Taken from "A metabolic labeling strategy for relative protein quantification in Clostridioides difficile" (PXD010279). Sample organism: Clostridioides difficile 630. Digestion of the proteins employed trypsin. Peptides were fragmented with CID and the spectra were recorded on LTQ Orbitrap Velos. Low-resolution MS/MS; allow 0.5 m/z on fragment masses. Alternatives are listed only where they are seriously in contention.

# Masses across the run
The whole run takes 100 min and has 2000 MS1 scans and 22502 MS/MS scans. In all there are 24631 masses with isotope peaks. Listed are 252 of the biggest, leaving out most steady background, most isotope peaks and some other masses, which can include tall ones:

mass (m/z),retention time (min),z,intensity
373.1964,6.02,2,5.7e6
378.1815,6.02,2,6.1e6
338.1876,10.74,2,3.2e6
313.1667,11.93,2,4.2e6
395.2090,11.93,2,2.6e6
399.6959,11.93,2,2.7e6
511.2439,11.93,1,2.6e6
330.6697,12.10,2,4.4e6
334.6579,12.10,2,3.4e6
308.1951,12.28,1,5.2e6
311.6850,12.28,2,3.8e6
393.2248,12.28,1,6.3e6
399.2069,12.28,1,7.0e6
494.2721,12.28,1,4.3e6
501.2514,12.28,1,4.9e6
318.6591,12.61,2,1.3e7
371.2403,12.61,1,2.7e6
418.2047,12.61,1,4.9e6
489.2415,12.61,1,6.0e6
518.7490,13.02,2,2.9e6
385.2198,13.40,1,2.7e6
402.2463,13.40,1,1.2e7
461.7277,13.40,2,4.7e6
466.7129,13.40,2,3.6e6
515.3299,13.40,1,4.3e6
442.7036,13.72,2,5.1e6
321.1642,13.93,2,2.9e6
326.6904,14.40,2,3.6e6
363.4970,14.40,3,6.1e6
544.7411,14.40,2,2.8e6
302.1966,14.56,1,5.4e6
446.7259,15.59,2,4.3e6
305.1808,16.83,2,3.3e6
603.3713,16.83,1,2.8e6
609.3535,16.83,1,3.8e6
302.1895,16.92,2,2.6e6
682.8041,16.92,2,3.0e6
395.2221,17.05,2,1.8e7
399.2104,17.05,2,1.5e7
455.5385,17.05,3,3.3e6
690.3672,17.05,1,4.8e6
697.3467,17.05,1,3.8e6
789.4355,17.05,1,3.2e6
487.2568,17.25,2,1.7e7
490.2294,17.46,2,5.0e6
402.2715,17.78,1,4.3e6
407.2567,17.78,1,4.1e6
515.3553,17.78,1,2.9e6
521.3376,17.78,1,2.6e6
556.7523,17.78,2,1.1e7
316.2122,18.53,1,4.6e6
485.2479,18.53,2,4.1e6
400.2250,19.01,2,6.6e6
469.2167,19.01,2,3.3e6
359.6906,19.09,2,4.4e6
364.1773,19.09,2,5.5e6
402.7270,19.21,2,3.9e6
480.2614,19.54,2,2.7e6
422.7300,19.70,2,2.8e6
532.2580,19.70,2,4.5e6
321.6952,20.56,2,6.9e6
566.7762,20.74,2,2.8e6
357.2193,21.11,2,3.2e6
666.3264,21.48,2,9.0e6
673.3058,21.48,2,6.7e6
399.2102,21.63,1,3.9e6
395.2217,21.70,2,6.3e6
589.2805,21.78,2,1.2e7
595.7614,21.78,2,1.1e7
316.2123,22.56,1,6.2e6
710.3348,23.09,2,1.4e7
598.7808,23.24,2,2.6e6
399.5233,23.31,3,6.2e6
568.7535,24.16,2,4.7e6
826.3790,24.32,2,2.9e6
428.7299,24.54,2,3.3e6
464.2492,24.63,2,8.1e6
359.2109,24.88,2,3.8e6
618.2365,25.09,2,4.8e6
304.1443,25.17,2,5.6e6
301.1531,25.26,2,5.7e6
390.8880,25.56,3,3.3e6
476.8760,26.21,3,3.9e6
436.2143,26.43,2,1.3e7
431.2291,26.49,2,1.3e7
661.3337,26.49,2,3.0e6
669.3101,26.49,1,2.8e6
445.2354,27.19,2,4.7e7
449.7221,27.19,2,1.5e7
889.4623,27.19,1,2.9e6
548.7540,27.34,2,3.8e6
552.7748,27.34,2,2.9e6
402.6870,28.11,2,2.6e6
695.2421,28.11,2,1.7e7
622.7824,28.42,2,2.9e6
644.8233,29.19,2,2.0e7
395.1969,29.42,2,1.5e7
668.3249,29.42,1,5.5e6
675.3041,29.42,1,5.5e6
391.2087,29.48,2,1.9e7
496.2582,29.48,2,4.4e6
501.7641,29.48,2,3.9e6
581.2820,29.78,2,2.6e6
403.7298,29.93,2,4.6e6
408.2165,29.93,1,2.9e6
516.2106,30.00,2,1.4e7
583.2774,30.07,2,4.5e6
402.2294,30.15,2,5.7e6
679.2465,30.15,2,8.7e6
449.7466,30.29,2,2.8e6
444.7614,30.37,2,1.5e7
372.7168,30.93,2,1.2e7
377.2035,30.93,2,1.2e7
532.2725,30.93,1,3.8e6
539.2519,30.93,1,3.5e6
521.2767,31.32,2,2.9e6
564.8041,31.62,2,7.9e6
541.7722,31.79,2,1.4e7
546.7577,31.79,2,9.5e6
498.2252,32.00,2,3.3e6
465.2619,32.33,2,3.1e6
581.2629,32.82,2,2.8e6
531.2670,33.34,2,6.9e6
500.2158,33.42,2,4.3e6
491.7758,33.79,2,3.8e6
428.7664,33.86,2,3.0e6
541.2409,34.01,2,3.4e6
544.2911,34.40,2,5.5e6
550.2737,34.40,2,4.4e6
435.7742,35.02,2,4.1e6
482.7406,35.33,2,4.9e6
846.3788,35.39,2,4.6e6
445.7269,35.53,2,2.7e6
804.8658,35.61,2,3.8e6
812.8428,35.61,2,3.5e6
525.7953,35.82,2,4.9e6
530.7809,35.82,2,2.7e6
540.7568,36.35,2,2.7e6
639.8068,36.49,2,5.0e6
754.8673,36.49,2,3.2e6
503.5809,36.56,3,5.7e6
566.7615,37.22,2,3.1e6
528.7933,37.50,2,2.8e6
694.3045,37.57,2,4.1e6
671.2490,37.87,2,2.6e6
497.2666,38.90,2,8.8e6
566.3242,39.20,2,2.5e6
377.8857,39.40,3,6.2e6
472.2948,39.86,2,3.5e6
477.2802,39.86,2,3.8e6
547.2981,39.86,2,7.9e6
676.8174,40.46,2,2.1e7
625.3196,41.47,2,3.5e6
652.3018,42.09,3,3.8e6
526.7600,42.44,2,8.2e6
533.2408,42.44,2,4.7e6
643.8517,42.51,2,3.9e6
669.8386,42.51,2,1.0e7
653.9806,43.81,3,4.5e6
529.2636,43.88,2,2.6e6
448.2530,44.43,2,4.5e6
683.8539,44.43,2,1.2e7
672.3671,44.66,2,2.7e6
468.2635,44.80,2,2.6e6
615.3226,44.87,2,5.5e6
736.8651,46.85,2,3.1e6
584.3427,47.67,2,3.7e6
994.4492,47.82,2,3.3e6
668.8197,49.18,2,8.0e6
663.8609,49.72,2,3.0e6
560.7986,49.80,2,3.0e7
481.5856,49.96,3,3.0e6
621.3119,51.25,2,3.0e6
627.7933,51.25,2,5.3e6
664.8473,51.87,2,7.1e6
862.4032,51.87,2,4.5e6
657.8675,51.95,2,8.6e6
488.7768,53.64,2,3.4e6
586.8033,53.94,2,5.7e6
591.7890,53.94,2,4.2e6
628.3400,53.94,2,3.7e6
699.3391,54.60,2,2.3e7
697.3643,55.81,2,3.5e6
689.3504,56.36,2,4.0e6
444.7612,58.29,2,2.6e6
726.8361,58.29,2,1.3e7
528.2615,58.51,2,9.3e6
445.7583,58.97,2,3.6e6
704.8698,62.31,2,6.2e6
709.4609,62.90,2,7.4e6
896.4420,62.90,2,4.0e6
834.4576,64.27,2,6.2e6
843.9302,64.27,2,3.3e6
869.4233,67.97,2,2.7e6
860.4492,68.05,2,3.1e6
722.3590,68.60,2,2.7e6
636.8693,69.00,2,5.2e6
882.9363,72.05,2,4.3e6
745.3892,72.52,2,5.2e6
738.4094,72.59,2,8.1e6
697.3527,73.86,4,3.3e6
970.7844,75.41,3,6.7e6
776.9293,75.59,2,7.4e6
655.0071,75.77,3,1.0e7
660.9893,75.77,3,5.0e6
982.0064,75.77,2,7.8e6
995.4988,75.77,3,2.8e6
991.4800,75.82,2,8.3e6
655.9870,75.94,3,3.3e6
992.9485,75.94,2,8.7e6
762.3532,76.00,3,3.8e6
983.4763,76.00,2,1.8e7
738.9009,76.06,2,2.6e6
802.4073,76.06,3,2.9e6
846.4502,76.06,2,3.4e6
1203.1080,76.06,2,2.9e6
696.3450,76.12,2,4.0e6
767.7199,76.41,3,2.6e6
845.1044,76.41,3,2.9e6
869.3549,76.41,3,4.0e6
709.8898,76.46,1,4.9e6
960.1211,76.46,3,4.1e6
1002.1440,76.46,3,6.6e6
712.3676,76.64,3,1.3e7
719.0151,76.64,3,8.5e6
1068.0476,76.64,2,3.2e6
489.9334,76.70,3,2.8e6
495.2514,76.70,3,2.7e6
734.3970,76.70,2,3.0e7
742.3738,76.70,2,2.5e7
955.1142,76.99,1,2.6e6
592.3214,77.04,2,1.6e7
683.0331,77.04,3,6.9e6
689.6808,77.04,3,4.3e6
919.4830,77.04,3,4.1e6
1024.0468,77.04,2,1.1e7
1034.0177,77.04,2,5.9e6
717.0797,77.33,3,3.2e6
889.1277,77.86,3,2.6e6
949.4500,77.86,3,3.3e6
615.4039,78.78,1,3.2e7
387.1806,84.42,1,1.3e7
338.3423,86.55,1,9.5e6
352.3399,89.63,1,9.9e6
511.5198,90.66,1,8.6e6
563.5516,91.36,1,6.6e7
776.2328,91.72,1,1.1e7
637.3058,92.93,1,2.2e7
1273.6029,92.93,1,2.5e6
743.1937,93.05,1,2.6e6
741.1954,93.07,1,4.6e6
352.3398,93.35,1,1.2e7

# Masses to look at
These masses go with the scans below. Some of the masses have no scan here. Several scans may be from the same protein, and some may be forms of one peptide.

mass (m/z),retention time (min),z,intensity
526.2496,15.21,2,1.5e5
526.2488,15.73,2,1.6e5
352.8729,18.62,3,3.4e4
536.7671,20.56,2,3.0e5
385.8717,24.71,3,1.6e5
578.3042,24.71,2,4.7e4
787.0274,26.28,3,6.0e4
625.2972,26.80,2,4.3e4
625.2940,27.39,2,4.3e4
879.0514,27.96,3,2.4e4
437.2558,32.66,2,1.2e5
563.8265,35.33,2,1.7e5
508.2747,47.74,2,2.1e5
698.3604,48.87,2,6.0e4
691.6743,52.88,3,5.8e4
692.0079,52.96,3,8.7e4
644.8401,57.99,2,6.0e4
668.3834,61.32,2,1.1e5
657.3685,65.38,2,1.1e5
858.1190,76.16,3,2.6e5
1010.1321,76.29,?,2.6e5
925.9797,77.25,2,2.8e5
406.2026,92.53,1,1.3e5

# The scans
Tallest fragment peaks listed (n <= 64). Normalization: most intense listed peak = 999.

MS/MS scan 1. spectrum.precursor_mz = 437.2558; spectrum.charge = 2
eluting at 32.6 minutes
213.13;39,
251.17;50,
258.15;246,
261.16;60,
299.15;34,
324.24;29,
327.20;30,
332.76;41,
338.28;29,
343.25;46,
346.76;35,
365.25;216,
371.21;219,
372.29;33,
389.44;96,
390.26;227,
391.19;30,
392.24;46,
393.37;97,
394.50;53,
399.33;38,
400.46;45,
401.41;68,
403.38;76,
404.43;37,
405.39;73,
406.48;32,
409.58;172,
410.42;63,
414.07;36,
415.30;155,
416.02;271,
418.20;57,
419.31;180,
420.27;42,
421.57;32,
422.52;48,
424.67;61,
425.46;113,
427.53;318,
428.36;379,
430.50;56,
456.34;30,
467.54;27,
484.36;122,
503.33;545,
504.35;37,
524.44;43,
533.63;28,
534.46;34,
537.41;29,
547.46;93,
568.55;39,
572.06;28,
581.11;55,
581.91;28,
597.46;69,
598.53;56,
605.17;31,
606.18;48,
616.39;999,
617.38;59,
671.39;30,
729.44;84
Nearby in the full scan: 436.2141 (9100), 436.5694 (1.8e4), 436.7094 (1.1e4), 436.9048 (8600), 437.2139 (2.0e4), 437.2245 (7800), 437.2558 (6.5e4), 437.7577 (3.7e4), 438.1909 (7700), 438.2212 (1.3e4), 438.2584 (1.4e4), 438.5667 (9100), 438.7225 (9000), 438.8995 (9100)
What each peak is: 258.15 = b3+ | 365.25 = y6++ | 371.21 = b4+ | 390.26 = y3+ | 391.19 = y3+ isotope | 428.36 = precursor-H2O++ | 484.36 = b5+ | 503.33 = y4+ | 504.35 = y4+ isotope | 616.39 = y5+ | 617.38 = y5+ isotope | 729.44 = y6+
Candidate: SGILINEK (0.99)

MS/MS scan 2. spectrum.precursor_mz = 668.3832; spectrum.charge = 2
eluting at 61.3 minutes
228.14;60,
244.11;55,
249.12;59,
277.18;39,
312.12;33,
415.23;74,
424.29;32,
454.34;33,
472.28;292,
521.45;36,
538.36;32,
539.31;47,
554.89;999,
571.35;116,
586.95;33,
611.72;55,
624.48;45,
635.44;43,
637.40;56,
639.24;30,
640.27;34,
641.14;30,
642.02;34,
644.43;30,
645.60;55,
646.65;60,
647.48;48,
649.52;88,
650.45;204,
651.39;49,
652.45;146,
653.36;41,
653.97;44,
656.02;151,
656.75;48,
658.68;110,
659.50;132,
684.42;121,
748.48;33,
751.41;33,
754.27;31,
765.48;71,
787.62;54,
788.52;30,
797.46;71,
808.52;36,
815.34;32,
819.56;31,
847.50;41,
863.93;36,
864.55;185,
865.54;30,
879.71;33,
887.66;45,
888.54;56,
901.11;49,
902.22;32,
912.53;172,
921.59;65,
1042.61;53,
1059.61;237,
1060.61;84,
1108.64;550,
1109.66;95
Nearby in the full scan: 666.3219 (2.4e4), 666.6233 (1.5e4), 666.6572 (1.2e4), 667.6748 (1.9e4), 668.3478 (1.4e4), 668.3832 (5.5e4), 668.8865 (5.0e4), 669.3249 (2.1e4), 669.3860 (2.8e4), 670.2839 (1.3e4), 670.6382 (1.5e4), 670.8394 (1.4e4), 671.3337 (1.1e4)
What each peak is: 228.14 = b2+ | 244.11 = y2-NH3+ | 415.23 = y4+ | 424.29 = b4+ | 454.34 = y5-H2O+ | 472.28 = y5+ | 539.31 = b5+ | 554.89 = y11++ | 571.35 = y6+ | 635.44 = b6-NH3+ | 652.45 = b6+ | 653.36 = b6+ isotope | 659.50 = precursor-H2O++ | 684.42 = y7+ | 748.48 = b7-NH3+ | 765.48 = b7+ | 797.46 = y8+ | 847.50 = b8-NH3+ | 864.55 = b8+ | 865.54 = b8+ isotope | 912.53 = y9+ | 921.59 = b9+ | 1108.64 = y11+ | 1109.66 = y11+ isotope
Candidate: INPVDIIVGPGNK (0.99)

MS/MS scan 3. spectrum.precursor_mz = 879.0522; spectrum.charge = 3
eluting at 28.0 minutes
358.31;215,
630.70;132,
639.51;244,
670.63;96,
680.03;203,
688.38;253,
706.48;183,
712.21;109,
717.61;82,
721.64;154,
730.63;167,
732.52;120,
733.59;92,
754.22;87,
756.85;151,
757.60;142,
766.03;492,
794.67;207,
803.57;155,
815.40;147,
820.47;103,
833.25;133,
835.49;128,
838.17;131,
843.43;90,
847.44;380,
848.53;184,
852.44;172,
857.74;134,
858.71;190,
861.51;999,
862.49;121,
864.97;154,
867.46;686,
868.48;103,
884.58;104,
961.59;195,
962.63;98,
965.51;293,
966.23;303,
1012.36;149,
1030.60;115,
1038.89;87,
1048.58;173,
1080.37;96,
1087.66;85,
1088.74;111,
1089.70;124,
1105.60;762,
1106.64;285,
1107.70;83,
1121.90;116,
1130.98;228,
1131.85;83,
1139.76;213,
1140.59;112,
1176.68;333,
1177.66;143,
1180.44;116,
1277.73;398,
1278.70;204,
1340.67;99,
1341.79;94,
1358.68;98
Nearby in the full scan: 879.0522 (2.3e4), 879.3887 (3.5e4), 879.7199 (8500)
What each peak is: 358.31 = y3+ | 639.51 = y13++ | 680.03 = b13++ or y14-H2O++ | 688.38 = b6-H2O+ | 706.48 = b6+ | 717.61 = y15++ | 721.64 = b14-H2O++ | 730.63 = b14++ | 732.52 = y7+ | 766.03 = b15++ | 794.67 = b16++ or y17-H2O++ | 803.57 = y17++ or b7+ | 838.17 = b17++ | 847.44 = y8+ | 848.53 = y8+ isotope | 867.46 = y18++ | 961.59 = y9+ | 962.63 = y9+ isotope | 965.51 = y20++ | 1030.60 = b9+ | 1038.89 = b21++ | 1048.58 = y10+ | 1087.66 = b10+ or y11-H2O+ | 1105.60 = y11+ | 1106.64 = y11+ isotope | 1139.76 = b23++ | 1176.68 = y12+ | 1177.66 = y12+ isotope | 1180.44 = y24++ | 1277.73 = y13+ | 1278.70 = y13+ isotope | 1340.67 = b13-H2O+ | 1341.79 = b13-H2O+ isotope | 1358.68 = b13+
Candidate: EM(+15.99)KEGDPVQGDGVTAGSNN(+0.98)GDTTPNK (0.90)

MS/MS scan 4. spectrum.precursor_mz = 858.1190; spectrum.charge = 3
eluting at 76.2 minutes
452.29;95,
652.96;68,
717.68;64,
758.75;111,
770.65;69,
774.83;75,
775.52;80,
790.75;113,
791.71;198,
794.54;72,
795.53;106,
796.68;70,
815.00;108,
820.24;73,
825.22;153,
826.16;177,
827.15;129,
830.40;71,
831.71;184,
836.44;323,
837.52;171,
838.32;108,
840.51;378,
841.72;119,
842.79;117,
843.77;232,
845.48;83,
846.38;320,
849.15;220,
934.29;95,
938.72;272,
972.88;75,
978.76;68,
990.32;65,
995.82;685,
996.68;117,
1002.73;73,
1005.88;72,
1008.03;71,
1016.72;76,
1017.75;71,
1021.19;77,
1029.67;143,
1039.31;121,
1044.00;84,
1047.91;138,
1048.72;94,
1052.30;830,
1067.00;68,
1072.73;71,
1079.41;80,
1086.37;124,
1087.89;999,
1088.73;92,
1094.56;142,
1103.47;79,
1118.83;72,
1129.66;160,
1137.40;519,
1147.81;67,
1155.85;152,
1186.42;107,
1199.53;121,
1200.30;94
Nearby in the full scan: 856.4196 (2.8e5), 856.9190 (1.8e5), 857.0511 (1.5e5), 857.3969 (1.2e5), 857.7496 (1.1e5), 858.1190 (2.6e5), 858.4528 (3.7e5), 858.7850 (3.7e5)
What each peak is: 452.29 = b5-H2O+ | 652.96 = y11++ | 717.68 = y12++ | 758.75 = y20+++ | 774.83 = y13++ | 791.71 = y21+++ | 794.54 = b8-H2O+ | 831.71 = y14++ | 938.72 = y16++ | 995.82 = y17++ | 1052.30 = y18++ | 1087.89 = y19++ | 1137.40 = y20++ | 1199.53 = b22++
Candidate: EAVVALNDVLDEGLNLHPLQEQR (0.99)

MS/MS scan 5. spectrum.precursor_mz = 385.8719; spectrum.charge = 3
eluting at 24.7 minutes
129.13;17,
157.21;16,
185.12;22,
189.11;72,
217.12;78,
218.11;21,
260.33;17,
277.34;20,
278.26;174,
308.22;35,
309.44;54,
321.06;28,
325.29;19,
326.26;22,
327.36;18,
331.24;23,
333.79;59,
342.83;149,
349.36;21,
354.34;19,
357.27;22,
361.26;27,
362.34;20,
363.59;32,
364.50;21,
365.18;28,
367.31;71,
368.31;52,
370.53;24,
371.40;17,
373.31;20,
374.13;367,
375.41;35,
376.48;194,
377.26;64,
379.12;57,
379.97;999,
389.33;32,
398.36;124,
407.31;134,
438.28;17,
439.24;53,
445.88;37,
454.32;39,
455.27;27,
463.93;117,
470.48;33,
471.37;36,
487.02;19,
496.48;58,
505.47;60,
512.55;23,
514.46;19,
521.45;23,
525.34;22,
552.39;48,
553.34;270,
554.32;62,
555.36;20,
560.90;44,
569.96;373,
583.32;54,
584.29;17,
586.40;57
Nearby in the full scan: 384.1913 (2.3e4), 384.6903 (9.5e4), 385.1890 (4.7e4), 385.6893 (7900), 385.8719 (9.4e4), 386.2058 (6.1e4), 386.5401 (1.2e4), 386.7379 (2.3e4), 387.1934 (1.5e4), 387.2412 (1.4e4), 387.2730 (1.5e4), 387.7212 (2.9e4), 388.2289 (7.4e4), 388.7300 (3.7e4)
What each peak is: 278.26 = y5++ | 342.83 = y6++ | 361.26 = y3+ | 379.97 = precursor-H2O+++ | 398.36 = b7++ or y7-H2O++ | 407.31 = y7++ | 463.93 = y8++
Candidate: QTIEEGHLTK (0.99)

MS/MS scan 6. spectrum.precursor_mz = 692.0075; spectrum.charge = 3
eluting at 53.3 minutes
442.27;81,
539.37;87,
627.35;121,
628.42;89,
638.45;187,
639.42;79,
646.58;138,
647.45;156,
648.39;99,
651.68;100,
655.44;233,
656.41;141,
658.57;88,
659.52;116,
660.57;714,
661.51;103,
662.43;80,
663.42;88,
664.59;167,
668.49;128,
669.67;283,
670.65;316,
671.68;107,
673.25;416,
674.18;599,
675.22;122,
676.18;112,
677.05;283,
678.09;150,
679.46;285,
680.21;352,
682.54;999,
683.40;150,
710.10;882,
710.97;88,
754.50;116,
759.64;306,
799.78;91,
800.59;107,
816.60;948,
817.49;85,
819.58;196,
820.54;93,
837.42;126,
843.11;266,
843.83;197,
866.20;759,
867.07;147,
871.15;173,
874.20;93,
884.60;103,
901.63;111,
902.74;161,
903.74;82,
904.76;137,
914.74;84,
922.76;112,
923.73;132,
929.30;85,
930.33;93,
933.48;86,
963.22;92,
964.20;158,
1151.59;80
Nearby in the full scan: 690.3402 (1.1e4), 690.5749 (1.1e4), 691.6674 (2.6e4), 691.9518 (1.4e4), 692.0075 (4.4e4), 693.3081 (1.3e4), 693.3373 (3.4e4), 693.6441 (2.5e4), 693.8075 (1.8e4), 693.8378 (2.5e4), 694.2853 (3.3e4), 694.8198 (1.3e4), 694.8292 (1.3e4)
What each peak is: 442.27 = b5+ | 655.44 = b7+ | 660.57 = y11++ | 710.10 = y12++ | 754.50 = b8+ | 759.64 = y13++ | 816.60 = y14++ | 866.20 = y15++ | 922.76 = y16++ | 1151.59 = y9+
Candidate: GGDIVNVVPADVHM(+15.99)ESYVR via the M+1 peak (0.85)

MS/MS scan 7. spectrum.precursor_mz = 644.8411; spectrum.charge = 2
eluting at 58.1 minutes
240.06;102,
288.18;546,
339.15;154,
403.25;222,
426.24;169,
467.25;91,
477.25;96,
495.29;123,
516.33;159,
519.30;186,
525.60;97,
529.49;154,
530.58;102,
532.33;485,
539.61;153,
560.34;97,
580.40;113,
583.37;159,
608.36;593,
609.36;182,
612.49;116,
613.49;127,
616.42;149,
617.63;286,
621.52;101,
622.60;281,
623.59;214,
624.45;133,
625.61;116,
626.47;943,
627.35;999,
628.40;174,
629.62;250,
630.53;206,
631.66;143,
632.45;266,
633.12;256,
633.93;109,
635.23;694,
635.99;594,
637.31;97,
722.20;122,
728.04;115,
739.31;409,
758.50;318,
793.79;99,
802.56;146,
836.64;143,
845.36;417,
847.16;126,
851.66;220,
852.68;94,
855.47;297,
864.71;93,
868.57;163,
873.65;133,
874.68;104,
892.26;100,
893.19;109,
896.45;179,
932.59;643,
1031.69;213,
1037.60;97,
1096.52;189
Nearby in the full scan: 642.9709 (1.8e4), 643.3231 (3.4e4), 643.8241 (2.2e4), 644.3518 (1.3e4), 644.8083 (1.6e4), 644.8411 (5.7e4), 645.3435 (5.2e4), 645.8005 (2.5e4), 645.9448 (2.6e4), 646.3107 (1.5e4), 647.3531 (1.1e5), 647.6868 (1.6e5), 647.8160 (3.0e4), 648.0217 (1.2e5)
What each peak is: 240.06 = b2-H2O+ | 288.18 = y2+ | 339.15 = b3-H2O+ | 403.25 = y3+ | 426.24 = b4-H2O+ | 516.33 = y9++ | 532.33 = y4+ | 580.40 = y10++ | 616.42 = a6+ | 627.35 = b6-NH3+ or y5-H2O+ | 758.50 = y6+ | 845.36 = y7+ | 868.57 = b8-H2O+ | 932.59 = y8+ | 1031.69 = y9+ | 1096.52 = b10-H2O+
Candidate: EQVSSIIEDIR (0.99)

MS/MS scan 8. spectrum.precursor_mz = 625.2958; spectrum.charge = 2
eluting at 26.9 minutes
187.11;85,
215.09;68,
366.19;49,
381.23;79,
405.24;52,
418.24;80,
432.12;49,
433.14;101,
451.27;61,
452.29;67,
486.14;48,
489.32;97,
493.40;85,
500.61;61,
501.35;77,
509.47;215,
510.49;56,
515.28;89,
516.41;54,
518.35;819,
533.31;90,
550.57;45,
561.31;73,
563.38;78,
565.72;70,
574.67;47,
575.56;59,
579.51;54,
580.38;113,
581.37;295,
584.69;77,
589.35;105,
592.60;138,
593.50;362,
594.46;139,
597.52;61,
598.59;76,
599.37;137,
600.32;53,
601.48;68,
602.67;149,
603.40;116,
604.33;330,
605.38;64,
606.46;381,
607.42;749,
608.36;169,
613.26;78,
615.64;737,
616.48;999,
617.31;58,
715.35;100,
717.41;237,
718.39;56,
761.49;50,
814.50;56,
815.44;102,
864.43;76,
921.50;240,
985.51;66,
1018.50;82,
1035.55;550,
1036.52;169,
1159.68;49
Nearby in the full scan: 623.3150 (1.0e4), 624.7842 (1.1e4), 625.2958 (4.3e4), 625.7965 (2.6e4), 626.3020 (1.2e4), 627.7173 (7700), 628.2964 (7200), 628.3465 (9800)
What each peak is: 187.11 = a2+ | 215.09 = b2+ | 418.24 = y3+ | 489.32 = y4+ | 509.47 = y9-H2O++ | 515.28 = b5-H2O+ | 518.35 = y9++ | 533.31 = b5+ | 604.33 = y5+ | 605.38 = y5+ isotope | 616.48 = precursor-H2O++ | 717.41 = y6+ | 718.39 = y6+ isotope | 761.49 = b7+ | 814.50 = b8-H2O+ | 815.44 = b8-NH3+ | 864.43 = y7+ | 921.50 = y8+ | 1018.50 = y9-NH3+ | 1035.55 = y9+ | 1036.52 = y9+ isotope
Candidate: TINGM(+15.99)IDANER (0.99)

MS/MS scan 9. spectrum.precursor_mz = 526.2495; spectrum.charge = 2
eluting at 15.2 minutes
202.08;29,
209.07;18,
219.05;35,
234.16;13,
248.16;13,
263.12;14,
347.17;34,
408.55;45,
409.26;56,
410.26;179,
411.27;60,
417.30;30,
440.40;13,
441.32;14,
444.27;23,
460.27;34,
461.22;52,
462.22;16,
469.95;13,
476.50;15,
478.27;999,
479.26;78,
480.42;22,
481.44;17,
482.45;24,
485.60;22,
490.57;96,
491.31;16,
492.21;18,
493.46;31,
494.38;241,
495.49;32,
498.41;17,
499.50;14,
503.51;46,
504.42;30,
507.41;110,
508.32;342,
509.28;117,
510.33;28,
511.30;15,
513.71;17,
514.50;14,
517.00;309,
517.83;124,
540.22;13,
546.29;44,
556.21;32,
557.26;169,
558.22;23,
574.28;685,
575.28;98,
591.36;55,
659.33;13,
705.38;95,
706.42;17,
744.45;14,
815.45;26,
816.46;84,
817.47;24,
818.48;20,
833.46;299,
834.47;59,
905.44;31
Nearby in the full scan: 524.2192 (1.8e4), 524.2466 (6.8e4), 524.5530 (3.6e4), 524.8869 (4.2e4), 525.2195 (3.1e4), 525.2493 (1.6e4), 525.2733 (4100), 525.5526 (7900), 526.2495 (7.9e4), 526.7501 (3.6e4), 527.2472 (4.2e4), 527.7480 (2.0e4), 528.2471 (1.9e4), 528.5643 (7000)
What each peak is: 219.05 = b2+ | 234.16 = y2+ | 347.17 = b3+ | 417.30 = y7++ | 444.27 = b4-NH3+ | 460.27 = y4-H2O+ | 478.27 = y4+ | 479.26 = y4+ isotope | 490.57 = y8++ | 517.00 = precursor-H2O++ | 546.29 = a5+ | 556.21 = b5-H2O+ | 557.26 = b5-NH3+ | 558.22 = b5-NH3+ isotope | 574.28 = b5+ | 575.28 = b5+ isotope | 591.36 = y5+ | 705.38 = y6+ | 706.42 = y6+ isotope | 815.45 = y7-H2O+ | 816.46 = y7-NH3+ | 817.47 = y7-NH3+ isotope | 833.46 = y7+ | 834.47 = y7+ isotope | 905.44 = b8+
Candidate: AM(+15.99)QNIPM(+15.99)SK (0.99)

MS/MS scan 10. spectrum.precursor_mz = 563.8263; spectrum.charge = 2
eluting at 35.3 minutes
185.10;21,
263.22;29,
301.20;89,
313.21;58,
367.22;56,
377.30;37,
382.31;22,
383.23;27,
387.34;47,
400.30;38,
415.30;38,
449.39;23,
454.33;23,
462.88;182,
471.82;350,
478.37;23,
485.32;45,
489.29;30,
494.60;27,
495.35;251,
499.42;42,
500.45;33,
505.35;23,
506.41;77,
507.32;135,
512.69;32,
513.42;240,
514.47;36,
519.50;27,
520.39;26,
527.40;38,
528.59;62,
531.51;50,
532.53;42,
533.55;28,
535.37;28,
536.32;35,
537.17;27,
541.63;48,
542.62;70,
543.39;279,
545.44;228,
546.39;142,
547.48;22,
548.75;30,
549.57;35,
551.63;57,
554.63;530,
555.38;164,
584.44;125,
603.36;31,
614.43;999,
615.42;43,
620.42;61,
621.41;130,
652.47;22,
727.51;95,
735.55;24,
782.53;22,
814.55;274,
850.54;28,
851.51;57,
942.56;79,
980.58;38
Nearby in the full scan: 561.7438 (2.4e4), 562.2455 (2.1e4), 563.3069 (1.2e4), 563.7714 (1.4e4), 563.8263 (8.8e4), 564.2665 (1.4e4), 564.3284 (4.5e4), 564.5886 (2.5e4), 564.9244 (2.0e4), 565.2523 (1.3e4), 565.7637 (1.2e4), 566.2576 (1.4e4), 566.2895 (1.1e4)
What each peak is: 185.10 = b2+ | 313.21 = b3+ | 382.31 = b4-H2O+ | 383.23 = b4-NH3+ | 400.30 = b4+ | 462.88 = y9-H2O++ | 471.82 = y9++ | 495.35 = b5-H2O+ | 513.42 = b5+ | 514.47 = b5+ isotope | 543.39 = y5+ | 554.63 = precursor-H2O++ | 584.44 = b6+ | 614.43 = y6+ | 615.42 = y6+ isotope | 727.51 = y7+ | 814.55 = y8+ | 851.51 = b9+ | 942.56 = y9+ | 980.58 = b10+
Candidate: AIQSLAPVAEK (0.99)

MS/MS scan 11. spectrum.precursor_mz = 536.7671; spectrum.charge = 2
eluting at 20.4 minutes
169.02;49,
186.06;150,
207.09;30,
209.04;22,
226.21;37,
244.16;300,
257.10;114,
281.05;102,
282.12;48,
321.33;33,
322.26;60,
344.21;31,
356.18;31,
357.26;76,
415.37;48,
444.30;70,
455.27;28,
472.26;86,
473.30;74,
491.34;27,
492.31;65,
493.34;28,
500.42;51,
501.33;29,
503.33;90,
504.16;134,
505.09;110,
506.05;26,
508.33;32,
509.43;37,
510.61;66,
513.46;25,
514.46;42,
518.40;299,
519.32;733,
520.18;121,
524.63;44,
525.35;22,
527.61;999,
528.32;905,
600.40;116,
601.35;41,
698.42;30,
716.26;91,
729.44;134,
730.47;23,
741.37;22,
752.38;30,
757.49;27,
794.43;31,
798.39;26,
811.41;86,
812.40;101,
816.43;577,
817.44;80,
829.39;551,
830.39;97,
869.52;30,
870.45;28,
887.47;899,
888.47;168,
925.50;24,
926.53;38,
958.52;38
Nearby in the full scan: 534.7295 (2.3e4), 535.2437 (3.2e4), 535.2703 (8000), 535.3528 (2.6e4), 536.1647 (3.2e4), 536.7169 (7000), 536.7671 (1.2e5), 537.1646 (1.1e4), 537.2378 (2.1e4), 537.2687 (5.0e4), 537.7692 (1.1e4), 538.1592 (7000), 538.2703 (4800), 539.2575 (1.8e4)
What each peak is: 169.02 = b2-NH3+ | 186.06 = b2+ | 226.21 = y2-H2O+ | 244.16 = y2+ | 257.10 = b3+ | 344.21 = b4+ | 357.26 = y3+ | 444.30 = y8++ | 472.26 = y4+ | 508.33 = y9++ | 527.61 = precursor-H2O++ | 600.40 = y5+ | 716.26 = b7+ | 729.44 = y6+ | 730.47 = y6+ isotope | 798.39 = y7-H2O+ | 811.41 = b8-H2O+ | 812.40 = b8-NH3+ | 816.43 = y7+ | 817.44 = y7+ isotope | 829.39 = b8+ | 830.39 = b8+ isotope | 869.52 = y8-H2O+ | 887.47 = y8+ | 888.47 = y8+ isotope | 926.53 = b9+
Candidate: GQASEQDLPK (0.99)

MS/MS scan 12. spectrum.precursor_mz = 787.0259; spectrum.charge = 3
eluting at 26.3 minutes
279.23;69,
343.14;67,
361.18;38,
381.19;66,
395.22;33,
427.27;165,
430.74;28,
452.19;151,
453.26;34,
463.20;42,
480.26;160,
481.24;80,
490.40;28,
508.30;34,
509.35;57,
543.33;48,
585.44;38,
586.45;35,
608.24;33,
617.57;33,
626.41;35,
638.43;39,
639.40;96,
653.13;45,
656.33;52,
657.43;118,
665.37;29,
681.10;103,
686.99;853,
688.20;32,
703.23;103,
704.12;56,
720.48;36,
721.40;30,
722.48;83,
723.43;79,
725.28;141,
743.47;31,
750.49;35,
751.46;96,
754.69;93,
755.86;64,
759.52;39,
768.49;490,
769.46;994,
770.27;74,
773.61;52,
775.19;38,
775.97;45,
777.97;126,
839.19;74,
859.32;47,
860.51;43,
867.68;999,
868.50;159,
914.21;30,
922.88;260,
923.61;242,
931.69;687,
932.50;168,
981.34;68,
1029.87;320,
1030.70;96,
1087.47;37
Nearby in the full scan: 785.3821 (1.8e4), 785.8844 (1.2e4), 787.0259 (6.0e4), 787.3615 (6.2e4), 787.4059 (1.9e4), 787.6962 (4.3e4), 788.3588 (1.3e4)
What each peak is: 381.19 = b4-H2O+ | 480.26 = b5-H2O+ | 626.41 = b6+ | 665.37 = b7-H2O+ | 686.99 = y21+++ | 703.23 = y14++ | 725.28 = y22+++ | 750.49 = b16++ | 867.68 = y18++ | 922.88 = y19-NH3++ or y19-H2O++ | 931.69 = y19++ | 1029.87 = y21++
Candidate: EGDPVQGDGVTAGSNN(+0.98)GDTTPNKK (0.80) or EGDPVQGDGVTAGSN(+0.98)NGDTTPNKK (0.10)

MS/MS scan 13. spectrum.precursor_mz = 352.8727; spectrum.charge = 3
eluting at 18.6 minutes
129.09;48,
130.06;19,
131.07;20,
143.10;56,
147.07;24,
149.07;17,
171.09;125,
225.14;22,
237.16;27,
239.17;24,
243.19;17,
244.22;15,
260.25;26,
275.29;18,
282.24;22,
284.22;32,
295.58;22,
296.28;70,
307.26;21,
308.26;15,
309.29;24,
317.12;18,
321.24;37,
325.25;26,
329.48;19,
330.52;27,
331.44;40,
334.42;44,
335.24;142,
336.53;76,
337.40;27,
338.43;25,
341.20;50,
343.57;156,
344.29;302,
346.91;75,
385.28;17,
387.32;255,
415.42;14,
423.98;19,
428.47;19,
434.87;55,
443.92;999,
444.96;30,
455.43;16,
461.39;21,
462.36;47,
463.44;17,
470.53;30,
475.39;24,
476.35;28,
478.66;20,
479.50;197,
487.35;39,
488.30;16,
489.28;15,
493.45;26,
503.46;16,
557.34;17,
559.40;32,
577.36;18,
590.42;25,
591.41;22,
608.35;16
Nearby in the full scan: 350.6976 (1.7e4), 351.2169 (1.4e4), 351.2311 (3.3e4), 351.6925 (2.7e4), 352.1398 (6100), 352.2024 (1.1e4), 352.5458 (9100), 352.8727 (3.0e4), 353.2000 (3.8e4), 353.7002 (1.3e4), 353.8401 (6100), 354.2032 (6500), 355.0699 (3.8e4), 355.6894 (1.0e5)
What each peak is: 147.07 = y1+ | 260.25 = y2+ | 284.22 = b3+ | 343.57 = y8++ | 387.32 = y9++ | 475.39 = y5+ | 479.50 = y11++
Candidate: VLASPGGSGAIK (0.95)

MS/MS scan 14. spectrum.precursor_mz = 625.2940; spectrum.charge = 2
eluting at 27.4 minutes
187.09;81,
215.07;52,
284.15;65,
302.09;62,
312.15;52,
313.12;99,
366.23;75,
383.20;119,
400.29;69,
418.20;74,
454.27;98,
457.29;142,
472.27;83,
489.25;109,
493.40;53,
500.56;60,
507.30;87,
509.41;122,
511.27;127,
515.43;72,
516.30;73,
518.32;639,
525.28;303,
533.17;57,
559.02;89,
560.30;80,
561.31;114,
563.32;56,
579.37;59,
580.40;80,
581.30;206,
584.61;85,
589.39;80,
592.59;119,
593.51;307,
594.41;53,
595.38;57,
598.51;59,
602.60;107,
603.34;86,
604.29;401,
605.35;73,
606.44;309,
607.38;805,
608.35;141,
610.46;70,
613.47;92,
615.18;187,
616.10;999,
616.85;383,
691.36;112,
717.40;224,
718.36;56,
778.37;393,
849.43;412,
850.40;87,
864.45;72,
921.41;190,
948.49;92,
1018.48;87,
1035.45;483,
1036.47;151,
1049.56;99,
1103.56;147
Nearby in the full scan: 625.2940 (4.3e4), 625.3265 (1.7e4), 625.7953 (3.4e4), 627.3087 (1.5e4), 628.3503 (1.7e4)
Same precursor as scan 8. The peaks in common include scan 8's y3+, y4+, y5+, y6+, y7+, y8+, y9+ and y9++.
What each peak is: 187.09 = a2+ | 215.07 = b2+ | 312.15 = b3-NH3+ | 400.29 = y3-H2O+ | 418.20 = y3+ | 472.27 = y4-NH3+ | 489.25 = y4+ | 509.41 = y9-H2O++ | 515.43 = b5-H2O+ | 516.30 = b5-NH3+ | 518.32 = y9++ | 533.17 = b5+ | 604.29 = y5+ | 605.35 = y5+ isotope | 616.10 = precursor-H2O++ | 717.40 = y6+ | 718.36 = y6+ isotope | 864.45 = y7+ | 921.41 = y8+ | 1018.48 = y9-NH3+ | 1035.45 = y9+ | 1036.47 = y9+ isotope
Candidate: TINGM(+15.99)IDANER (0.99)

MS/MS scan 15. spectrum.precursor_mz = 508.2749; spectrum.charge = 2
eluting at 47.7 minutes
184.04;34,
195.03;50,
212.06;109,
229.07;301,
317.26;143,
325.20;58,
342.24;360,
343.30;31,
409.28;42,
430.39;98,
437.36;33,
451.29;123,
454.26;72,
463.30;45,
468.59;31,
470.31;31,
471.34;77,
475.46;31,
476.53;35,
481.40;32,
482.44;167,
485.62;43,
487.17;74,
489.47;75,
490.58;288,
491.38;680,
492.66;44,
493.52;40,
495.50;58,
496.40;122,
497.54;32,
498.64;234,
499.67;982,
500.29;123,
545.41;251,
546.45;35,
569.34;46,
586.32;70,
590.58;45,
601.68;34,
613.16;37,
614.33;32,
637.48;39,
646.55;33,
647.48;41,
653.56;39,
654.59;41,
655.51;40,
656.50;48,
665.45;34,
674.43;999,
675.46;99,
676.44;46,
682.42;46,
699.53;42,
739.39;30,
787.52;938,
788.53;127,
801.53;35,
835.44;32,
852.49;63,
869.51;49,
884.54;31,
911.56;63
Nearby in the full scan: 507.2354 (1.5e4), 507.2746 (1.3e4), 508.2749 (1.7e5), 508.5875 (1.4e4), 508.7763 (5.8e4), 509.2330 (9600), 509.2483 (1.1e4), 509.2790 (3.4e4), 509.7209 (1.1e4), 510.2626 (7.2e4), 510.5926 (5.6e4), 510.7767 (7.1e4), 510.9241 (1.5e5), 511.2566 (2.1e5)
What each peak is: 212.06 = b2-NH3+ | 229.07 = b2+ | 317.26 = y3+ | 325.20 = b3-NH3+ | 342.24 = b3+ | 430.39 = y4+ | 451.29 = y8++ | 454.26 = b4-NH3+ | 471.34 = b4+ | 499.67 = precursor-H2O++ | 545.41 = y5+ | 546.45 = y5+ isotope | 569.34 = b5-NH3+ | 586.32 = b5+ | 656.50 = y6-H2O+ | 674.43 = y6+ | 675.46 = y6+ isotope | 682.42 = b6-NH3+ | 699.53 = b6+ | 739.39 = b7-NH3+ | 787.52 = y7+ | 788.53 = y7+ isotope | 852.49 = b8-NH3+ | 869.51 = b8+ | 884.54 = y8-NH3+
Candidate: NNLEDLGLK (0.99)

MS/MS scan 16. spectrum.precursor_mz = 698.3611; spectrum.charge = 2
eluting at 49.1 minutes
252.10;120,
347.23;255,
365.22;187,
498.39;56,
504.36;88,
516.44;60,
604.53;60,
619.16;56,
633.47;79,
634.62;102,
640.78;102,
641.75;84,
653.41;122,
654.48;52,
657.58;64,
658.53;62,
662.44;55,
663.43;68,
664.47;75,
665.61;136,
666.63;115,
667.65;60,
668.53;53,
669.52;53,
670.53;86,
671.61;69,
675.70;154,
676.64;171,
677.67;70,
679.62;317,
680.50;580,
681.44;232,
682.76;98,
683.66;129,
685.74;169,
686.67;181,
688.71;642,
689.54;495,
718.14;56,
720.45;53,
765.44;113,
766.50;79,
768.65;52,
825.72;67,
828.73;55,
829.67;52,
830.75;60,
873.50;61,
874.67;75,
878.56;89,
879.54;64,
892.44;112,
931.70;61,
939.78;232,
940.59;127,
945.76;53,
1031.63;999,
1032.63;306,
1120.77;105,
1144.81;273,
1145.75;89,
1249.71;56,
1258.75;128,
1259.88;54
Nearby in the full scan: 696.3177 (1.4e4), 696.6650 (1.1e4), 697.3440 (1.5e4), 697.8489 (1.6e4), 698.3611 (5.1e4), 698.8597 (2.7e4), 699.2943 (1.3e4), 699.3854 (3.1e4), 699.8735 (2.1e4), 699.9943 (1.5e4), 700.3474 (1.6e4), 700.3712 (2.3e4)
What each peak is: 252.10 = b2+ | 347.23 = b3-H2O+ | 365.22 = b3+ | 504.36 = y4+ | 516.44 = y9++ | 676.64 = b6+ | 677.67 = b6+ isotope | 720.45 = y6+ | 874.67 = b8-H2O+ | 892.44 = b8+ | 1031.63 = y9+ | 1032.63 = y9+ isotope | 1120.77 = b10+ | 1144.81 = y10+ | 1145.75 = y10+ isotope | 1249.71 = b11+ | 1258.75 = y11+ | 1259.88 = y11+ isotope
Candidate: HNIPTITDVEEK (0.99)

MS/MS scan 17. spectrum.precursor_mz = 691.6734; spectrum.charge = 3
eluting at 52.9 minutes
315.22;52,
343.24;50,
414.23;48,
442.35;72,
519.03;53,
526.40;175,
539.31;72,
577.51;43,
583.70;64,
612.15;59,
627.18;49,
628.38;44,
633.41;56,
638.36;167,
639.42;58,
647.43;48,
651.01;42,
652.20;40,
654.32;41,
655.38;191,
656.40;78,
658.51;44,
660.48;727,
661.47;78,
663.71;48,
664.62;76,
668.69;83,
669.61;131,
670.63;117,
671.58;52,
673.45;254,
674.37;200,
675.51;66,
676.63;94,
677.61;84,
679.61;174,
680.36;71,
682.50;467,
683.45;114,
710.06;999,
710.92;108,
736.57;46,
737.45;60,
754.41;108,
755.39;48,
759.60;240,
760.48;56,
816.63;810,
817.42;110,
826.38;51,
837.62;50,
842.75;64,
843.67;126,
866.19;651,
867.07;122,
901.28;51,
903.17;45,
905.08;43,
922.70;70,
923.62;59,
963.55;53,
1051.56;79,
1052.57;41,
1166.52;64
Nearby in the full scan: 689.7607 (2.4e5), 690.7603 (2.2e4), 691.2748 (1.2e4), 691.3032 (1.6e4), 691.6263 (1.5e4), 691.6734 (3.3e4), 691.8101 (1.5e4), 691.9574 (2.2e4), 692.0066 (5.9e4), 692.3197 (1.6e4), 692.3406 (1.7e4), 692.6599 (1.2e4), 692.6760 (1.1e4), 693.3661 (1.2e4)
What each peak is: 343.24 = b4+ | 442.35 = b5+ | 638.36 = b7-NH3+ | 639.42 = b7-NH3+ isotope | 655.38 = b7+ | 656.40 = b7+ isotope | 660.48 = y11++ | 710.06 = y12++ | 737.45 = b8-NH3+ | 754.41 = b8+ | 755.39 = b8+ isotope | 759.60 = y13++ | 816.63 = y14++ | 866.19 = y15++
Candidate: GGDIVNVVPADVHM(+15.99)ESYVR (0.99)

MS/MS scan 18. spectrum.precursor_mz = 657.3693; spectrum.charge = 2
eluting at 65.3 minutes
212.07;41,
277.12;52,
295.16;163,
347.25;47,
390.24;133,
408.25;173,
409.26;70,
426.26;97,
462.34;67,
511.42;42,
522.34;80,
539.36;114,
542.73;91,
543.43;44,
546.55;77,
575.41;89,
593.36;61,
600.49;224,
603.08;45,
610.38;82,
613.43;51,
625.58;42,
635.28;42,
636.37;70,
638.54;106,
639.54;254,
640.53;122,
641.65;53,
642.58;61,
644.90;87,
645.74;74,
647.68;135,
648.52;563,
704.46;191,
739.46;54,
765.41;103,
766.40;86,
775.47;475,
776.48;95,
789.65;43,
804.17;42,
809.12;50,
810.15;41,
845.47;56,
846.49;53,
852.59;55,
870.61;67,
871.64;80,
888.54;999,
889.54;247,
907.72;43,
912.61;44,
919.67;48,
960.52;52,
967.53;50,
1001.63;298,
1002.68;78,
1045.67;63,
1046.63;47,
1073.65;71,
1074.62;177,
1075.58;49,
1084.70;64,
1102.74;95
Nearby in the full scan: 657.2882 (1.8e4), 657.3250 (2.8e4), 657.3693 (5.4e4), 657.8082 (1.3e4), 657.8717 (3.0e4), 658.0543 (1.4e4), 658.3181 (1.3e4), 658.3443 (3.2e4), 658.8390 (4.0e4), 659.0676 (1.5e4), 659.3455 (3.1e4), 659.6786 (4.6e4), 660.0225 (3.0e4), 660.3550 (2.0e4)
What each peak is: 212.07 = b2+ | 295.16 = b3-H2O+ | 347.25 = y3+ | 408.25 = b4-H2O+ | 426.26 = b4+ | 462.34 = y4+ | 511.42 = a5+ | 522.34 = b5-NH3+ | 539.36 = b5+ | 575.41 = y5+ | 593.36 = b6-NH3+ | 600.49 = y11++ | 610.38 = b6+ | 648.52 = precursor-H2O++ | 704.46 = y6+ | 739.46 = b7+ | 775.47 = y7+ | 776.48 = y7+ isotope | 852.59 = b8+ | 870.61 = y8-H2O+ | 888.54 = y8+ | 889.54 = y8+ isotope | 967.53 = b9+ | 1001.63 = y9+ | 1002.68 = y9+ isotope | 1084.70 = y10-H2O+ | 1102.74 = y10+
Candidate: NPTIIAEIDSLK (0.99)

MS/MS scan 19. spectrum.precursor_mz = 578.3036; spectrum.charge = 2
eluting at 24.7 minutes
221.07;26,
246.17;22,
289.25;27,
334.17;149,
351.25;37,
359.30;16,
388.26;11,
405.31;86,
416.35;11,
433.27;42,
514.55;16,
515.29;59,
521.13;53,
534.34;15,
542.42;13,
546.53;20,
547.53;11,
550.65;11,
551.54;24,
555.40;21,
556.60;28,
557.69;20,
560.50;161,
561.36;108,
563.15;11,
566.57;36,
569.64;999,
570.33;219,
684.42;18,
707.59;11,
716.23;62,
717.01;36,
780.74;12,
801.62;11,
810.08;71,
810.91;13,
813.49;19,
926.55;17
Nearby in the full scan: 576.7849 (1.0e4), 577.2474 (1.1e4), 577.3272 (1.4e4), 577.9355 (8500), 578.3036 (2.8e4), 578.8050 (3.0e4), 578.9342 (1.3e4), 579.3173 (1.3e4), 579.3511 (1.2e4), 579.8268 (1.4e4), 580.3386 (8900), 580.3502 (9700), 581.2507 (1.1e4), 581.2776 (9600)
What each peak is: 334.17 = y6-H2O++ or y6-NH3++ | 555.40 = y5+ | 569.64 = precursor-H2O++
Candidate: QTIEEGHLTK (0.99)

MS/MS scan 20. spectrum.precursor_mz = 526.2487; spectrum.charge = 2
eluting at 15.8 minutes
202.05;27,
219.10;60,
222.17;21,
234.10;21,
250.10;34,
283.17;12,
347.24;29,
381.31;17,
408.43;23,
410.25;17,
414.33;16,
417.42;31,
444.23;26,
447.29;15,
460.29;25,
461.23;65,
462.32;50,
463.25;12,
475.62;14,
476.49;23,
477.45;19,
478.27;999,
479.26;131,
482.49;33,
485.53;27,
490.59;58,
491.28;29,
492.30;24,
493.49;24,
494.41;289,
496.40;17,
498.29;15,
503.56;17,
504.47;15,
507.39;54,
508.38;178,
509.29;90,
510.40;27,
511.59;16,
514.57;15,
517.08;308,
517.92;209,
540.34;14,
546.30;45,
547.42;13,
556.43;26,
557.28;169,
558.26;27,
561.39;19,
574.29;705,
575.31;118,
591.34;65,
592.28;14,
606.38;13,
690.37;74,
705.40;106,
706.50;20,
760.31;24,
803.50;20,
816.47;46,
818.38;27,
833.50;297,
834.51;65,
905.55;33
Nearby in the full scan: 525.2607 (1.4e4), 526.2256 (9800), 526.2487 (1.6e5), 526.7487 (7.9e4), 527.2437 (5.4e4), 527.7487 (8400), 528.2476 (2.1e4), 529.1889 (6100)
The same precursor as scan 9. The peaks in common include scan 9's b5+, b8+, y2+, y4+, y5+, y6+, y7+ and y7++.
What each peak is: 219.10 = b2+ | 234.10 = y2+ | 347.24 = b3+ | 417.42 = y7++ | 444.23 = b4-NH3+ | 460.29 = y4-H2O+ | 478.27 = y4+ | 479.26 = y4+ isotope | 517.08 = precursor-H2O++ | 546.30 = a5+ | 556.43 = b5-H2O+ | 557.28 = b5-NH3+ | 558.26 = b5-NH3+ isotope | 574.29 = b5+ | 575.31 = b5+ isotope | 591.34 = y5+ | 592.28 = y5+ isotope | 705.40 = y6+ | 706.50 = y6+ isotope | 816.47 = y7-NH3+ | 818.38 = b7+ | 833.50 = y7+ | 834.51 = y7+ isotope | 905.55 = b8+
Candidate: AM(+15.99)QNIPM(+15.99)SK (0.99)

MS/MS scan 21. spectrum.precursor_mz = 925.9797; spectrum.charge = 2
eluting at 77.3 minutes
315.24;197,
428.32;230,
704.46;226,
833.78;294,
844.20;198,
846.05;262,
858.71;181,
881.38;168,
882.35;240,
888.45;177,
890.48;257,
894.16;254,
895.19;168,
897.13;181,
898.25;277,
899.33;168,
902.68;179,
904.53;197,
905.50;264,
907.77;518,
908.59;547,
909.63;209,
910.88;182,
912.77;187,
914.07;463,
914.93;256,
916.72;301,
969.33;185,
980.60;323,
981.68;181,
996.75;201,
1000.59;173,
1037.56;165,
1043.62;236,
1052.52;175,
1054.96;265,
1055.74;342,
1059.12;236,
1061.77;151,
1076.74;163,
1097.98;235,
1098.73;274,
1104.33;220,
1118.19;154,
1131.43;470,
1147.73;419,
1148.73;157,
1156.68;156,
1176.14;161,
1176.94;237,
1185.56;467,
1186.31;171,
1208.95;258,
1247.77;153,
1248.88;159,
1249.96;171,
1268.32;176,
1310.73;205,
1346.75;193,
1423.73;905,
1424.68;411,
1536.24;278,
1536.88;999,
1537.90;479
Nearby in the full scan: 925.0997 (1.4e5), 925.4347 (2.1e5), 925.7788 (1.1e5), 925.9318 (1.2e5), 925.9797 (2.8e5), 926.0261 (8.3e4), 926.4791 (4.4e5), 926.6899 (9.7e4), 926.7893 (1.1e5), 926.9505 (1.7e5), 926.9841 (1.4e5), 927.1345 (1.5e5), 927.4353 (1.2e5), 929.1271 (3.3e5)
What each peak is: 315.24 = y3+ | 428.32 = y4+ | 704.46 = y6+ | 888.45 = y8+ | 916.72 = precursor-H2O++ | 1076.74 = b9+ | 1147.73 = b10+ | 1148.73 = b10+ isotope | 1247.77 = y11+ | 1310.73 = b11+ | 1346.75 = y12+ | 1423.73 = b12+ | 1424.68 = b12+ isotope | 1536.88 = b13+ | 1537.90 = b13+ isotope
Candidate: DFEIVDEDLAYIIPAK (0.50)

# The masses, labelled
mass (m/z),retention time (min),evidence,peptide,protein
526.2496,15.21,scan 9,AM(+15.99)QNIPM(+15.99)SK,rph
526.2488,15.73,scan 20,AM(+15.99)QNIPM(+15.99)SK,rph
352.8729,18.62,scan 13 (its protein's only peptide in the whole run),VLASPGGSGAIK,Pyridoxal phosphate-dependent transferase (Q181W7) (rests on one peptide)
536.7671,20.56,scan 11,GQASEQDLPK,"ABC-type transport system, permease (Q18C49)"
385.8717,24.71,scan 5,QTIEEGHLTK,ATP-dependent RNA helicase CshA (Q189V7)
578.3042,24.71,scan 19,QTIEEGHLTK,ATP-dependent RNA helicase CshA (Q189V7)
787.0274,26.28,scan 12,EGDPVQGDGVTAGSNN(+0.98)GDTTPNKK (site uncertain),"ABC-type transport system, permease (Q18C49)"
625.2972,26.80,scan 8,TINGM(+15.99)IDANER,Peptidase M20 domain-containing protein 2 (Q188X2)
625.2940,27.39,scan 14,TINGM(+15.99)IDANER,Peptidase M20 domain-containing protein 2 (Q188X2)
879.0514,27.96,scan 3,EM(+15.99)KEGDPVQGDGVTAGSNN(+0.98)GDTTPNK,"ABC-type transport system, permease (Q18C49)"
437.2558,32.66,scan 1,SGILINEK,Vitamin B12-dependent ribonucleotide reductase (Q18BC3)
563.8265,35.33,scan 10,AIQSLAPVAEK,hisD
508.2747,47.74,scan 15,NNLEDLGLK,Peptidase M20 domain-containing protein 2 (Q188X2)
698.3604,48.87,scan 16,HNIPTITDVEEK,ATP-dependent RNA helicase CshA (Q189V7)
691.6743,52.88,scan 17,GGDIVNVVPADVHM(+15.99)ESYVR,Peptidase M20 domain-containing protein 2 (Q188X2)
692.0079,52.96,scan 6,GGDIVNVVPADVHM(+15.99)ESYVR via the M+1 peak,Peptidase M20 domain-containing protein 2 (Q188X2)
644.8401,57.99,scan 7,EQVSSIIEDIR,hisD
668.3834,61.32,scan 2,INPVDIIVGPGNK,hisD
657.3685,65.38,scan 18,NPTIIAEIDSLK,"ABC-type transport system, permease (Q18C49)"
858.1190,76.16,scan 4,EAVVALNDVLDEGLNLHPLQEQR,Vitamin B12-dependent ribonucleotide reductase (Q18BC3)
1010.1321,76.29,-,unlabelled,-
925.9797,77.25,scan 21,DFEIVDEDLAYIIPAK (uncertain),"Peptidase M20 domain-containing protein 2 (Q188X2), if the peptide is right"
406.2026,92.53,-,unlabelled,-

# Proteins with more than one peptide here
- Scans 1 and 4: 2 peptides of Vitamin B12-dependent ribonucleotide reductase (CD630_12610, Q18BC3). These scans cover residues 396-418 and 648-655 of its 729 residues.
- Scans 2, 7 and 10: 3 peptides of Histidinol dehydrogenase (hisD, Q186D5). These scans cover residues 20-30, 194-206 and 391-401 of its 421 residues.
- Scans 3, 11, 12 and 18: 4 peptides of ABC-type transport system, permease (CD630_15290, Q18C49). These scans cover residues 138-149, 232-241 and 374-400 of its 409 residues.
- Scans 5, 16 and 19: 2 peptides of ATP-dependent RNA helicase CshA (CD630_07610, Q189V7). These scans cover residues 369-380 and 391-400 of its 537 residues.
- Scans 6, 8, 14, 15 and 17: 3 peptides of Peptidase M20 domain-containing protein 2 (CD630_05280, Q188X2). These scans cover residues 259-277, 280-290 and 329-337 of its 436 residues. Scan 21 may belong here too.